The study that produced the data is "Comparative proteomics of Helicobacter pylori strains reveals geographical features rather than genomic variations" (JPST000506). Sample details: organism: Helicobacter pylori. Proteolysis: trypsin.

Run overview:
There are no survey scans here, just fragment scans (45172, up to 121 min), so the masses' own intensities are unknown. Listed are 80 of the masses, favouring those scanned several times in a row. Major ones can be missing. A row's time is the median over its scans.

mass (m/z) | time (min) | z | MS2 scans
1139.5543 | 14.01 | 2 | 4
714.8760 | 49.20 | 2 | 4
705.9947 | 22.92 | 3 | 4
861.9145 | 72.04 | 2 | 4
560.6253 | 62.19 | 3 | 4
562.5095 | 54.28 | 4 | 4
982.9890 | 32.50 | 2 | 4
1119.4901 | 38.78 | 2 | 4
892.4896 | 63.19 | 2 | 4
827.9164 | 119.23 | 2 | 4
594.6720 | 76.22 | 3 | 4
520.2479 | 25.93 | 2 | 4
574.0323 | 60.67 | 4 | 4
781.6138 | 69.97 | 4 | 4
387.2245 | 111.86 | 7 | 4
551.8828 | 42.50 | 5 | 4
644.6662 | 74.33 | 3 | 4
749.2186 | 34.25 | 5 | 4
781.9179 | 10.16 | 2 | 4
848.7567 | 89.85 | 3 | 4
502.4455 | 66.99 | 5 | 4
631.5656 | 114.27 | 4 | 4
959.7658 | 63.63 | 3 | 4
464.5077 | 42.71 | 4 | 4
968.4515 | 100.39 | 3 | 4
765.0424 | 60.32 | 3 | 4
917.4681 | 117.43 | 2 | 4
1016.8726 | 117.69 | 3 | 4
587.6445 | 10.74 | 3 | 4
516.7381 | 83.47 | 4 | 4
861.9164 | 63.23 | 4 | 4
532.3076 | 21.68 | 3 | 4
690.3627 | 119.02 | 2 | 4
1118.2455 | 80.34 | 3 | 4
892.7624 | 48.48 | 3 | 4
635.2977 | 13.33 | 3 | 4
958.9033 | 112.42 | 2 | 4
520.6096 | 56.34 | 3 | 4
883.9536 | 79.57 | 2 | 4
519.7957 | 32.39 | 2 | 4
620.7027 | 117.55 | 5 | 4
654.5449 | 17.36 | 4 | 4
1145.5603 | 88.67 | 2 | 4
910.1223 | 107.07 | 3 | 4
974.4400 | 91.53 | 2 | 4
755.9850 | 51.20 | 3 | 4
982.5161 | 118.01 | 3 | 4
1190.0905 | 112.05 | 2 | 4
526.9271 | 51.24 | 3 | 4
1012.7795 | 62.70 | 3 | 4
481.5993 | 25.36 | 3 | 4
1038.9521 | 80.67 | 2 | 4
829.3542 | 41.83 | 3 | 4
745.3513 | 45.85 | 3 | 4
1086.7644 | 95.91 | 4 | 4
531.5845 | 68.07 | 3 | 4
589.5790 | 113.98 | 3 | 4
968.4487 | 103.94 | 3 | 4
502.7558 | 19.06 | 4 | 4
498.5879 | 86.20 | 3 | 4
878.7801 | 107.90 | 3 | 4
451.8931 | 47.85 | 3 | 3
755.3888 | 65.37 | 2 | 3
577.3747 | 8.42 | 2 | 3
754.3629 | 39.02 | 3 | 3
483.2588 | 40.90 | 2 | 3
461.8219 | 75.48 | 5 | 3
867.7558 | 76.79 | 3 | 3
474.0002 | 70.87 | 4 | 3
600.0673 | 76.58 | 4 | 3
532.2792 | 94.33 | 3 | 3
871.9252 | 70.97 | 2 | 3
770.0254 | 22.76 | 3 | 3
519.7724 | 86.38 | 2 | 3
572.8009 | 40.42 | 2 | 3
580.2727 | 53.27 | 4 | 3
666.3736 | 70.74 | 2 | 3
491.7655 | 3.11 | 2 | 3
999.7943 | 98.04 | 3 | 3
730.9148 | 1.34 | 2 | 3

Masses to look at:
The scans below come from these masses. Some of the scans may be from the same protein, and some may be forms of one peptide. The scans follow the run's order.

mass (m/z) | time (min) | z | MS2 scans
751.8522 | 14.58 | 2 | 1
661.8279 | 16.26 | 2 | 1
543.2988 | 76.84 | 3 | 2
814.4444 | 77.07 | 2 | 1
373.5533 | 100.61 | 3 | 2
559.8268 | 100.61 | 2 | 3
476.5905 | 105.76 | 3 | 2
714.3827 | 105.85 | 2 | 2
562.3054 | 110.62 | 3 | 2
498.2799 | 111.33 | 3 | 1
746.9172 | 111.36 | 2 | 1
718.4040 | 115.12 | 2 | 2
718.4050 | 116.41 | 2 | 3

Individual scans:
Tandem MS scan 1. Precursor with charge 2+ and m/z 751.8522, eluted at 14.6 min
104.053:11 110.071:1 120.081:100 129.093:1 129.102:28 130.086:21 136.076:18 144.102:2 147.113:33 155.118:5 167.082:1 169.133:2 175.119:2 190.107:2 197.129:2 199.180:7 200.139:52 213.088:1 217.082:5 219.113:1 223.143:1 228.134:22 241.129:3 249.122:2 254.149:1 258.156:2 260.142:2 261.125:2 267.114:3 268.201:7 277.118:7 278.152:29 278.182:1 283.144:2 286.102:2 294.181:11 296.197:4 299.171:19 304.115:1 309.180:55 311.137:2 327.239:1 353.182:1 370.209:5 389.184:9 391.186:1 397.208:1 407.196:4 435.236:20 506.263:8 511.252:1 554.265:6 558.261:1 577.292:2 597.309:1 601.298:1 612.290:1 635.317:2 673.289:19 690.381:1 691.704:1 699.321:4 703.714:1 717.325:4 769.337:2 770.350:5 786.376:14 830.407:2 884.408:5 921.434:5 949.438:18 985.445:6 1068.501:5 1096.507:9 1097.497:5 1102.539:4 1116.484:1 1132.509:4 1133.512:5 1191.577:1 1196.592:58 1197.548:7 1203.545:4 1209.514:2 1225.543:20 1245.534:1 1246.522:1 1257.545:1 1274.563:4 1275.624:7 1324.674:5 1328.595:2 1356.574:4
Proposed peptides:
1) TREGNDLYFEMK, very high, 99%
From: ATP synthase subunit beta (atpD, P55988)
Fragment annotation: {"120.081": "immonium F", "147.113": "y1", "278.152": "y2", "129.102": "y1-H2O", "130.086": "y1-NH3", "1225.543": "b10", "673.289": "b6", "136.076": "immonium Y", "949.438": "b8", "786.376": "b7", "104.053": "immonium M", "389.184": "y3-H2O", "1096.507": "b9", "277.118": "internal FE", "1197.548": "a10", "554.265": "y4", "921.434": "a8", "699.321": "y5-H2O", "1356.574": "b11", "717.325": "y5", "407.196": "y3", "241.129": "b2-NH3", "260.142": "y2-H2O", "258.156": "b2", "830.407": "y6", "311.137": "internal YF", "1328.595": "a11", "769.337": "b7-NH3", "249.122": "internal FE-CO", "283.144": "internal YF-CO", "261.125": "y2-NH3", "1245.534": "y10", "558.261": "b5", "1116.484": "y9"}

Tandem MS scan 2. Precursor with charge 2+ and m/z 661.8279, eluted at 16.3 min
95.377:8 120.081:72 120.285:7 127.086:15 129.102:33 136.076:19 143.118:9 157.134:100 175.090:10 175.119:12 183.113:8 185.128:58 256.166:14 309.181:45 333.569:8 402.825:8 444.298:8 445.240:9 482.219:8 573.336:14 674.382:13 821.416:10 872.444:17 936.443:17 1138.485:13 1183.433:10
Proposed peptides:
1) AIAMDM(ox)TEGLVR, very high, 99%
From: ATP synthase subunit beta (atpD, P55988)
Fragment annotation: {"157.134": "a2", "185.128": "b2", "872.444": "y8-CH4SO", "936.443": "y8", "573.336": "y5", "256.166": "b3", "674.382": "y6", "175.119": "y1", "821.416": "y7", "444.298": "y4"}

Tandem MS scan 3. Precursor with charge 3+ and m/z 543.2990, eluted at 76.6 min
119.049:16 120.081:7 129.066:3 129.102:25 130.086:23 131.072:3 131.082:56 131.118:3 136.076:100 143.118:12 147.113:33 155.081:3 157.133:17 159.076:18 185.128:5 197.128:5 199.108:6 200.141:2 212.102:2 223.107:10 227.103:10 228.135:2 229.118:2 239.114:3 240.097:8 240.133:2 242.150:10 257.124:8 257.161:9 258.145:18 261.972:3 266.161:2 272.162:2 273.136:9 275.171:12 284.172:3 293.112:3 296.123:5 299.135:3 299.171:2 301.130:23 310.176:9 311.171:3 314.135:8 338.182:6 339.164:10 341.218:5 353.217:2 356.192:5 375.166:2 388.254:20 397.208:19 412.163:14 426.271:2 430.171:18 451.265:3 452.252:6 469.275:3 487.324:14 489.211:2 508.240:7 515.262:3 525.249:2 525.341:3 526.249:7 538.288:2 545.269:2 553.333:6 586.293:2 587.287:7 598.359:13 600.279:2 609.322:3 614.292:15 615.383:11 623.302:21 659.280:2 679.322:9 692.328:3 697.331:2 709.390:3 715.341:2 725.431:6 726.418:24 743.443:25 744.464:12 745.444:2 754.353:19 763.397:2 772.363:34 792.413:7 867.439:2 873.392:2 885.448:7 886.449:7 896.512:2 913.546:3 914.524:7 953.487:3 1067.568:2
Proposed peptides:
1) HYEIATGIQQVLQK, very high, 99%
From: a variant or close relative of ATP synthase subunit beta (atpD, P55988)
Fragment annotation: {"136.076": "immonium Y", "131.082": "internal TG-CO", "772.363": "b7", "147.113": "y1", "743.443": "y6", "129.102": "y1-H2O", "726.418": "y6-NH3", "301.130": "b2", "130.086": "y1-NH3", "388.254": "y3", "754.353": "b7-H2O", "159.076": "internal TG", "258.145": "y2-NH3", "430.171": "b3", "157.133": "internal IA-CO", "614.292": "b5", "412.163": "b3-H2O", "487.324": "y4", "598.359": "y5-NH3", "275.171": "y2", "615.383": "y5", "242.150": "internal IQ", "273.136": "a2", "257.161": "y2-H2O", "257.124": "internal QQ", "886.449": "b8 isotope", "885.448": "b8", "341.218": "internal QVL", "185.128": "internal IA", "356.192": "internal QQV", "293.112": "internal YE", "469.275": "internal IQQV", "913.546": "y8", "715.341": "b6", "525.249": "b4-H2O", "697.331": "b6-H2O", "867.439": "b8-H2O", "228.135": "internal QV", "896.512": "y8-NH3", "299.171": "internal GIQ", "200.141": "internal QV-CO", "272.162": "internal TGI"}

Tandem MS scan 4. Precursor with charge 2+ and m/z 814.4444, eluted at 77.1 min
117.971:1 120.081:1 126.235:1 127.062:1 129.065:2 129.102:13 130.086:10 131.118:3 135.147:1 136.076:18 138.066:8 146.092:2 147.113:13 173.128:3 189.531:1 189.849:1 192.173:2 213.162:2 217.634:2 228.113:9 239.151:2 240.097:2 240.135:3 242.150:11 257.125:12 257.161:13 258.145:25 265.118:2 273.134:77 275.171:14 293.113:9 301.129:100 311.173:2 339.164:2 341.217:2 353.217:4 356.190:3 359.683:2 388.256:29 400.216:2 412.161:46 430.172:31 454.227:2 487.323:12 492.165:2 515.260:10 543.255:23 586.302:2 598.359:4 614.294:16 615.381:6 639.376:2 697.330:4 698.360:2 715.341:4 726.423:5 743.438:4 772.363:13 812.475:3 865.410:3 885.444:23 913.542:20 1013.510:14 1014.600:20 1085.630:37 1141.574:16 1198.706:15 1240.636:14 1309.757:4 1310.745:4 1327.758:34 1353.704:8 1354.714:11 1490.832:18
Same neutral mass as scan 3, in a different charge state and at about the same time. Shared peaks include that scan's b8, y1, y2, y3, y4, y5, y6 and y8.
Proposed peptides:
1) HYEIATGIQQVLQK, very high, 99%
From: a variant or close relative of ATP synthase subunit beta (atpD, P55988)
Fragment annotation: {"301.129": "b2", "273.134": "a2", "412.161": "b3-H2O", "1085.630": "y10", "1327.758": "y12", "430.172": "b3", "388.256": "y3", "258.145": "y2-NH3", "885.444": "b8", "543.255": "b4", "1014.600": "y9", "913.542": "y8", "136.076": "immonium Y", "1490.832": "y13", "1141.574": "b10", "614.294": "b5", "1198.706": "y11", "1240.636": "b11", "275.171": "y2", "1013.510": "b9", "257.161": "y2-H2O", "129.102": "y1-H2O", "772.363": "b7", "147.113": "y1", "487.323": "y4", "257.125": "internal QQ", "242.150": "internal IQ", "1354.714": "b12 isotope", "515.260": "a4", "130.086": "y1-NH3", "293.113": "internal YE", "1353.704": "b12", "615.381": "y5", "726.423": "y6-NH3", "743.438": "y6", "715.341": "b6", "697.330": "b6-H2O", "1310.745": "y12-NH3", "1309.757": "y12-H2O", "598.359": "y5-NH3", "356.190": "internal QQV", "213.162": "internal VL", "400.216": "internal TGIQ", "586.302": "a5", "341.217": "internal QVL", "265.118": "internal YE-CO"}

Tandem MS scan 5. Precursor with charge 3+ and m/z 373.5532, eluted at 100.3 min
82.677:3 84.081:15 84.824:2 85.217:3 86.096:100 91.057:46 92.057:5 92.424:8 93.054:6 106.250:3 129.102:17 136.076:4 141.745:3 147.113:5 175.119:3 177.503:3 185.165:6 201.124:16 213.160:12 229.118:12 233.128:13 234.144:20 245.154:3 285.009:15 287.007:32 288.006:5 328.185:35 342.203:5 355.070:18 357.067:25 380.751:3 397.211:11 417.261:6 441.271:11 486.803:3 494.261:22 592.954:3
Proposed peptides:
1) VIDLLAPYSK, very high, 99%
From: ATP synthase subunit beta (atpD, P55988)
Fragment annotation: {"86.096": "immonium L/I", "328.185": "b3", "494.261": "y4", "234.144": "y2", "129.102": "y1-H2O", "201.124": "internal ID-CO", "84.081": "immonium K-NH3", "213.160": "b2", "229.118": "internal ID", "397.211": "y3", "441.271": "b4", "185.165": "a2", "147.113": "y1", "342.203": "internal IDL", "136.076": "immonium Y"}

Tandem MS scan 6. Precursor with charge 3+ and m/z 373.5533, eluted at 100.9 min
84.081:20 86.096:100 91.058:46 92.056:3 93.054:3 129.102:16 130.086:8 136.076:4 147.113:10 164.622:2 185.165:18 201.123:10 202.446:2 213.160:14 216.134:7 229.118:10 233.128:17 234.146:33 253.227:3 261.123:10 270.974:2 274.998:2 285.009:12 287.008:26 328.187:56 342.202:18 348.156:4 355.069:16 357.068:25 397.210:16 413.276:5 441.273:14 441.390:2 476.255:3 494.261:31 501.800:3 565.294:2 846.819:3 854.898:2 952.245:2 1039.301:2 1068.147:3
The same precursor as scan 5. The peaks in common include that scan's b2, b3, b4, y1, y2, y3 and y4.
Proposed peptides:
1) VIDLLAPYSK, very high, 99%
From: ATP synthase subunit beta (atpD, P55988)
Fragment annotation: {"86.096": "immonium L/I", "328.187": "b3", "234.146": "y2", "494.261": "y4", "84.081": "immonium K-NH3", "342.202": "internal IDL", "185.165": "a2", "233.128": "internal PY-CO", "129.102": "y1-H2O", "397.210": "y3", "441.273": "b4", "213.160": "b2", "229.118": "internal ID", "201.123": "internal ID-CO", "147.113": "y1", "261.123": "internal PY", "130.086": "y1-NH3", "216.134": "y2-H2O", "413.276": "a4", "136.076": "immonium Y", "348.156": "internal PYS", "476.255": "y4-H2O", "565.294": "y5"}

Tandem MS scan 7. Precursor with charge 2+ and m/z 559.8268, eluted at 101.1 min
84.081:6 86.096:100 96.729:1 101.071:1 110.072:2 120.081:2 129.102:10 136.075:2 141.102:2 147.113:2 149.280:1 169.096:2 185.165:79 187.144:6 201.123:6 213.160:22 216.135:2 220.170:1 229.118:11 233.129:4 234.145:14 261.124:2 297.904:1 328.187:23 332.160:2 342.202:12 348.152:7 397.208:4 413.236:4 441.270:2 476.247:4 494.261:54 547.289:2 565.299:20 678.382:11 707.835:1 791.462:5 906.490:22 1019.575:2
Same neutral mass as scan 6, in a different charge state and at about the same time. Recurring here: that scan's b2, b3, b4, y1, y2, y3, y4 and y5.
Proposed peptides:
1) VIDLLAPYSK, very high, 99%
From: ATP synthase subunit beta (atpD, P55988)
Fragment annotation: {"86.096": "immonium L/I", "185.165": "a2", "494.261": "y4", "328.187": "b3", "213.160": "b2", "906.490": "y8", "565.299": "y5", "234.145": "y2", "342.202": "internal IDL", "229.118": "internal ID", "678.382": "y6", "129.102": "y1-H2O", "84.081": "immonium K-NH3", "201.123": "internal ID-CO", "791.462": "y7", "413.236": "internal DLLA", "397.208": "y3", "476.247": "y4-H2O", "233.129": "internal PY-CO", "332.160": "internal APY", "547.289": "y5-H2O", "216.135": "y2-H2O", "261.124": "internal PY", "1019.575": "y9", "147.113": "y1", "441.270": "b4", "169.096": "internal AP", "136.075": "immonium Y", "141.102": "internal AP-CO"}

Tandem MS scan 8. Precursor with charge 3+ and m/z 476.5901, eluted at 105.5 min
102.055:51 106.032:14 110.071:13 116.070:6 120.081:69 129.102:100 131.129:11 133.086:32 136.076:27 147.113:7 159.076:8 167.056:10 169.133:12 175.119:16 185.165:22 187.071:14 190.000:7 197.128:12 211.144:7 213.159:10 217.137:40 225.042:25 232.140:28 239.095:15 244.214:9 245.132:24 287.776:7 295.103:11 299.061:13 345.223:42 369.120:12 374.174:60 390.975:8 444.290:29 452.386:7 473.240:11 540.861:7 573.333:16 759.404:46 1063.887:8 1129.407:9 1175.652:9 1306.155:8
Proposed peptides:
1) MIEVPVGEEVLGR, very high, 99%
From: ATP synthase subunit beta (atpD, P55988)
Fragment annotation: {"374.174": "b3", "102.055": "immonium E", "759.404": "y7", "345.223": "y3", "217.137": "a2", "444.290": "y4", "232.140": "y2", "245.132": "b2", "175.119": "y1", "573.333": "y5", "473.240": "b4"}

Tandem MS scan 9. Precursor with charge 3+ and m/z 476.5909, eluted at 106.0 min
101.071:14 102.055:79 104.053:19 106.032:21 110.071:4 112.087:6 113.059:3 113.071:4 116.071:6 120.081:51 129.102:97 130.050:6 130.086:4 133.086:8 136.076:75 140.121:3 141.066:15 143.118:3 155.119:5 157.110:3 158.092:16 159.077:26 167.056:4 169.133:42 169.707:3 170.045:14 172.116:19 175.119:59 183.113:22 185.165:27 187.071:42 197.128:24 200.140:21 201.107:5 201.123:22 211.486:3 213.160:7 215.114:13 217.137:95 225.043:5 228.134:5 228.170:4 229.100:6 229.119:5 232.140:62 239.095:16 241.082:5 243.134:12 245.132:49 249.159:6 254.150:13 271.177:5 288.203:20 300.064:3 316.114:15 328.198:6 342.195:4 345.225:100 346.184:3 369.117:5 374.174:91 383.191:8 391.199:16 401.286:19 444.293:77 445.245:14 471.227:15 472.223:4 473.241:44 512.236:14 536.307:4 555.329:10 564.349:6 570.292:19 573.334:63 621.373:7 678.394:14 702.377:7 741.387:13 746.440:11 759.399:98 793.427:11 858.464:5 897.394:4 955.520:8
The same precursor as scan 8. The peaks in common include that scan's b3, b4, y1, y2, y3, y4, y5 and y7.
Proposed peptides:
1) MIEVPVGEEVLGR, very high, 99%
From: ATP synthase subunit beta (atpD, P55988)
Fragment annotation: {"345.225": "y3", "759.399": "y7", "217.137": "a2", "374.174": "b3", "102.055": "immonium E", "444.293": "y4", "573.334": "y5", "232.140": "y2", "175.119": "y1", "245.132": "b2", "473.241": "b4", "187.071": "internal GE", "169.133": "internal VP-CO", "185.165": "internal VL-CO", "159.077": "internal GE-CO", "197.128": "internal VP", "201.123": "internal EV-CO", "104.053": "immonium M", "570.292": "b5", "158.092": "y1-NH3", "316.114": "internal GEE", "445.245": "a4", "512.236": "internal PVGEE", "215.114": "y2-NH3", "741.387": "y7-H2O", "254.150": "internal PVG", "243.134": "internal IE", "555.329": "y5-H2O", "383.191": "internal PVGE", "955.520": "y9", "213.160": "internal VL", "702.377": "y6", "328.198": "y3-NH3", "112.087": "immonium R-NH3", "858.464": "y8", "229.119": "internal EV", "157.110": "y1-H2O"}

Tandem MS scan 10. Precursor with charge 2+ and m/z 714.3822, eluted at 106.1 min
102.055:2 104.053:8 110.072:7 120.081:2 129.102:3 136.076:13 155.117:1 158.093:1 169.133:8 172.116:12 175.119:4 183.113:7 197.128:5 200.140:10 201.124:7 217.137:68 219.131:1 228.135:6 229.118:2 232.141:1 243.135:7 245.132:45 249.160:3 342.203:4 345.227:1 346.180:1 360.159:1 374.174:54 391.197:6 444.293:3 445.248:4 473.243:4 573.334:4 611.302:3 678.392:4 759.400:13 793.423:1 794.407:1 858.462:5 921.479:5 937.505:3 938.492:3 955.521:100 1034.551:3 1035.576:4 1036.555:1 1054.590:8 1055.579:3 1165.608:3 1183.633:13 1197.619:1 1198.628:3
Same neutral mass as scan 9, in a different charge state and at about the same time. Shared peaks include scan 9's y1, y2, y3, y4, y5, y7, y8 and y9.
Proposed peptides:
1) MIEVPVGEEVLGR, very high, 99%
From: ATP synthase subunit beta (atpD, P55988)
Fragment annotation: {"955.521": "y9", "217.137": "a2", "374.174": "b3", "245.132": "b2", "759.400": "y7", "1183.633": "y11", "169.133": "internal VP-CO", "104.053": "immonium M", "1054.590": "y10", "243.135": "internal IE", "201.124": "internal EV-CO", "858.462": "y8", "197.128": "internal VP", "342.203": "internal IEV", "175.119": "y1", "445.248": "a4", "473.243": "b4", "573.334": "y5", "444.293": "y4", "937.505": "y9-H2O", "938.492": "y9-NH3", "611.302": "internal PVGEEV", "229.118": "internal EV", "102.055": "immonium E", "232.141": "y2", "346.180": "a3", "158.093": "y1-NH3", "345.227": "y3"}

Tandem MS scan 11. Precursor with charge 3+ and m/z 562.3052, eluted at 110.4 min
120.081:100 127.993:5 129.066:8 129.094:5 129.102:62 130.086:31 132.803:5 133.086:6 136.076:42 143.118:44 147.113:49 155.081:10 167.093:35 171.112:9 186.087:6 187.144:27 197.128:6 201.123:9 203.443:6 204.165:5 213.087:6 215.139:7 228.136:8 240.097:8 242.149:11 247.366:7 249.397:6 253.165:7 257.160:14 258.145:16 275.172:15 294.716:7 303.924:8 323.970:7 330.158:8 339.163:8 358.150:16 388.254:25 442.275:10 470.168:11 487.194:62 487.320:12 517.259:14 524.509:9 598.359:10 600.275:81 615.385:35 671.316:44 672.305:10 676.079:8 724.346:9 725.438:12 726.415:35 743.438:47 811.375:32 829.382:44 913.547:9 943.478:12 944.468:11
Compared with scan 3, this peptide measures about 57.02 Da heavier. Shared peaks include scan 3's y1, y2, y3, y4, y5, y6 and y8. Shifted by that mass: that scan's b2 to 358.150, b3 to 487.194, b5 to 671.316, b7 to 829.382.
Proposed peptides:
1) (cam)-HYEIATGIQQVLQK, low, 55%
2) H(cam)YEIATGIQQVLQK, very low, 15%
The fragments leave the site open.
From: a variant or close relative of ATP synthase subunit beta (atpD, P55988), if the peptide is right
Fragment annotation, assuming the first: {"600.275": "b4", "487.194": "b3", "129.102": "y1-H2O", "147.113": "y1", "743.438": "y6", "143.118": "internal GI-CO", "671.316": "b5", "829.382": "b7", "136.076": "immonium Y", "167.093": "a1", "726.415": "y6-NH3", "615.385": "y5", "811.375": "b7-H2O", "130.086": "y1-NH3", "388.254": "y3", "358.150": "b2", "258.145": "y2-NH3", "275.172": "y2", "257.160": "y2-H2O", "487.320": "y4", "242.149": "internal IQ", "598.359": "y5-NH3", "913.547": "y8", "171.112": "internal GI", "330.158": "a2", "228.136": "internal QV"}

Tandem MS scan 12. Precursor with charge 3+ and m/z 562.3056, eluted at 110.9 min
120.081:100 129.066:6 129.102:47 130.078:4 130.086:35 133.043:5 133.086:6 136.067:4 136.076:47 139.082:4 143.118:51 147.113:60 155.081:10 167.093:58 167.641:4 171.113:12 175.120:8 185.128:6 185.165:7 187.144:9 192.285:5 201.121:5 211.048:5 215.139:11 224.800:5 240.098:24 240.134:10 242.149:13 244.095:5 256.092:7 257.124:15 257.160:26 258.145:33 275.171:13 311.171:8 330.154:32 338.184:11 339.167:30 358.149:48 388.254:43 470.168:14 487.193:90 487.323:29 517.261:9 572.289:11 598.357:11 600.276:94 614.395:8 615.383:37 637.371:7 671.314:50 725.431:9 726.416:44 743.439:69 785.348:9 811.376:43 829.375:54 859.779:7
Proposed peptides:
1) (cam)-HYEIATGIQQVLQK, low, 40%
2) H(cam)YEIATGIQQVLQK, very low, 35%
The fragments leave the site open.
From: a variant or close relative of ATP synthase subunit beta (atpD, P55988), if the peptide is right
Fragment annotation, assuming the first: {"600.276": "b4", "487.193": "b3", "743.439": "y6", "147.113": "y1", "167.093": "a1", "829.375": "b7", "143.118": "internal GI-CO", "671.314": "b5", "358.149": "b2", "136.076": "immonium Y", "129.102": "y1-H2O", "726.416": "y6-NH3", "811.376": "b7-H2O", "388.254": "y3", "615.383": "y5", "130.086": "y1-NH3", "258.145": "y2-NH3", "330.154": "a2", "487.323": "y4", "257.160": "y2-H2O", "257.124": "internal QQ", "275.171": "y2", "242.149": "internal IQ", "171.113": "internal GI", "598.357": "y5-NH3", "185.128": "internal IA"}

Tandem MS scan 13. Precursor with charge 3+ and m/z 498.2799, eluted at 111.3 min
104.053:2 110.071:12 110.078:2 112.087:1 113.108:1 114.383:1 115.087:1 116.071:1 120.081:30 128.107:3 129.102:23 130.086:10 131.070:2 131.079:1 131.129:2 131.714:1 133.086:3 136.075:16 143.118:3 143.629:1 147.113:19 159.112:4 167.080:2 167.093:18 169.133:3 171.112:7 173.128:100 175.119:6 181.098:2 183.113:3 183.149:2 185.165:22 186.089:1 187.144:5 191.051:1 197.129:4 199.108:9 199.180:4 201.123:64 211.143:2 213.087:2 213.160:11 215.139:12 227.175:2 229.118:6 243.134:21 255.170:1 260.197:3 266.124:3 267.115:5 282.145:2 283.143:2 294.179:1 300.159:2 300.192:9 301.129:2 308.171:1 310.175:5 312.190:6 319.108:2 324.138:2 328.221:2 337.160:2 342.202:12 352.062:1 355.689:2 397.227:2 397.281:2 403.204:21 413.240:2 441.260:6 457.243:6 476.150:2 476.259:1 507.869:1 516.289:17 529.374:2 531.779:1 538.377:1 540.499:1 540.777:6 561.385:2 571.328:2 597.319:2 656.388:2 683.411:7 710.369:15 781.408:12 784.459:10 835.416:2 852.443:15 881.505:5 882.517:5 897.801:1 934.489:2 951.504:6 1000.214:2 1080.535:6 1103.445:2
Proposed peptides:
1) SLVLEVAAH(cam)LGGNR, high, 90%
From: ATP synthase subunit beta (atpD, P55988)
Fragment annotation: {"173.128": "a2", "201.123": "b2", "185.165": "internal LV-CO", "243.134": "internal LE", "403.204": "y4", "516.289": "y5", "852.443": "y8", "710.369": "y6", "110.071": "immonium H", "781.408": "y7", "215.139": "internal LE-CO", "342.202": "internal VLE", "213.160": "internal LV", "300.192": "b3", "171.112": "internal VA", "951.504": "y9", "175.119": "y1", "540.777": "y10++", "229.118": "internal EV", "183.113": "b2-H2O", "143.118": "internal VA-CO", "266.124": "internal AH(cam)", "597.319": "y11++", "355.689": "y6++", "835.416": "y8-NH3", "337.160": "internal AAH(cam)", "934.489": "y9-NH3", "413.240": "internal LEVA", "112.087": "immonium R-NH3", "308.171": "internal H(cam)L", "531.779": "y10-H2O++", "476.259": "y9++"}

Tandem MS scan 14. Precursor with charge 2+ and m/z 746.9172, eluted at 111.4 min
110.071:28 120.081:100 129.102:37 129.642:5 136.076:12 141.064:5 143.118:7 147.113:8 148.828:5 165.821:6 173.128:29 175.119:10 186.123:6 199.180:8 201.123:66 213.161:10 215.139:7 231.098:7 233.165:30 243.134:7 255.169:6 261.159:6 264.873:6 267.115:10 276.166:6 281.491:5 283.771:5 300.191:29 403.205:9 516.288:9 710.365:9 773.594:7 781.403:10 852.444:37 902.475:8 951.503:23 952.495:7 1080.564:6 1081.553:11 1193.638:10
The same neutral mass as scan 13, in a different charge state and at about the same time. Recurring here: scan 13's b3, y1, y4, y5, y6, y7, y8 and y9.
Proposed peptides:
1) SLVLEVAAH(cam)LGGNR, high, 90%
From: ATP synthase subunit beta (atpD, P55988)
Fragment annotation: {"201.123": "b2", "852.444": "y8", "300.191": "b3", "173.128": "a2", "110.071": "immonium H", "951.503": "y9", "781.403": "y7", "1193.638": "y11", "175.119": "y1", "213.161": "internal LV", "710.365": "y6", "403.205": "y4", "516.288": "y5", "215.139": "internal LE-CO", "243.134": "internal LE", "1080.564": "y10"}

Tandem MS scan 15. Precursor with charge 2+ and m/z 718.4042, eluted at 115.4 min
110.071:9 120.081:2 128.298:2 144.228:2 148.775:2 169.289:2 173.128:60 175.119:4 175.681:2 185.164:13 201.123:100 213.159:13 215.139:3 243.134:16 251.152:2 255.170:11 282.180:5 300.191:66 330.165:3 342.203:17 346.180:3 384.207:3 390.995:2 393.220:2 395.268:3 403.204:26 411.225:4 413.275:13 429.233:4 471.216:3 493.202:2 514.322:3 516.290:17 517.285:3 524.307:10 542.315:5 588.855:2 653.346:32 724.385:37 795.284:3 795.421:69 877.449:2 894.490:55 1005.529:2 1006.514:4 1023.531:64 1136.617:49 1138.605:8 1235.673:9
Relative to scan 13, the neutral mass is about 57.02 Da lighter. Shared peaks include scan 13's b2, b3, y1, y4 and y5. Shifted by that mass: scan 13's y6 to 653.346, y7 to 724.385, y8 to 795.421, y9 to 894.490.
Proposed peptides:
1) SLVLEVAAHLGGNR, very high, 99%
From: ATP synthase subunit beta (atpD, P55988)
Fragment annotation: {"201.123": "b2", "795.421": "y8", "300.191": "b3", "1023.531": "y10", "173.128": "a2", "894.490": "y9", "1136.617": "y11", "724.385": "y7", "653.346": "y6", "403.204": "y4", "516.290": "y5", "342.203": "internal VLE", "243.134": "internal LE", "213.159": "internal LV", "413.275": "b4", "185.164": "internal LV-CO", "524.307": "b5-H2O", "110.071": "immonium H", "1235.673": "y12", "282.180": "b3-H2O", "542.315": "b5", "1006.514": "y10-NH3", "175.119": "y1", "395.268": "b4-H2O", "514.322": "a5", "346.180": "y3", "215.139": "internal LE-CO", "1005.529": "y10-H2O", "251.152": "internal HL"}

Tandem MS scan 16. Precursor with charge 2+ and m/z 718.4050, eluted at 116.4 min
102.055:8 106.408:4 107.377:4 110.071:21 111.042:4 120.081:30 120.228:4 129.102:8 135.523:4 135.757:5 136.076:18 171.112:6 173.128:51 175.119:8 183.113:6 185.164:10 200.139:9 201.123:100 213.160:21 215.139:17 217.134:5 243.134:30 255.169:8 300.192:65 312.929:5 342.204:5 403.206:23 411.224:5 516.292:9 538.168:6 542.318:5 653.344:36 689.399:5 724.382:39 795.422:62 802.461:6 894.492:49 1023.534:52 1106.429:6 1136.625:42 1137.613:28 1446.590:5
Same precursor as scan 15. Recurring here: scan 15's y4, y5, y6, y7, y8, y9, y10 and y11.
Proposed peptides:
1) SLVLEVAAHLGGNR, very high, 99%
From: ATP synthase subunit beta (atpD, P55988)
Fragment annotation: {"201.123": "b2", "300.192": "b3", "795.422": "y8", "1023.534": "y10", "173.128": "a2", "894.492": "y9", "1136.625": "y11", "724.382": "y7", "653.344": "y6", "243.134": "internal LE", "403.206": "y4", "213.160": "internal LV", "110.071": "immonium H", "215.139": "internal LE-CO", "185.164": "internal LV-CO", "516.292": "y5", "175.119": "y1", "102.055": "immonium E", "171.112": "internal VA", "183.113": "b2-H2O", "542.318": "b5", "342.204": "internal VLE"}

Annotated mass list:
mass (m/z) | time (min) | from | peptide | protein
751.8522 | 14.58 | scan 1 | TREGNDLYFEMK | atpD
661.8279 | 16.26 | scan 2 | AIAMDM(ox)TEGLVR | atpD
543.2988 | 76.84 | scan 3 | HYEIATGIQQVLQK | a variant or close relative of atpD
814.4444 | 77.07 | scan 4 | HYEIATGIQQVLQK | a variant or close relative of atpD
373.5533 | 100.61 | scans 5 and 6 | VIDLLAPYSK | atpD
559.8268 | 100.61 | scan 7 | VIDLLAPYSK | atpD
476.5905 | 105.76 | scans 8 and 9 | MIEVPVGEEVLGR | atpD
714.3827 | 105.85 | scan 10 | MIEVPVGEEVLGR | atpD
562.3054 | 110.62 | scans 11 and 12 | (cam)-HYEIATGIQQVLQK (uncertain) | a variant or close relative of atpD, if the peptide is right
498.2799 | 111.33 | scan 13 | SLVLEVAAH(cam)LGGNR | atpD
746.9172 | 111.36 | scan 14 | SLVLEVAAH(cam)LGGNR | atpD
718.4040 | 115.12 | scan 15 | SLVLEVAAHLGGNR | atpD
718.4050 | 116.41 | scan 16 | SLVLEVAAHLGGNR | atpD

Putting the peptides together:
- Scans 1, 2, 3, 4, 5, 6, 7, 8, 9, 10, 13, 14, 15 and 16: 6 peptides of ATP synthase subunit beta (atpD, P55988) or of its close relatives. Scans 11 and 12 may belong here too.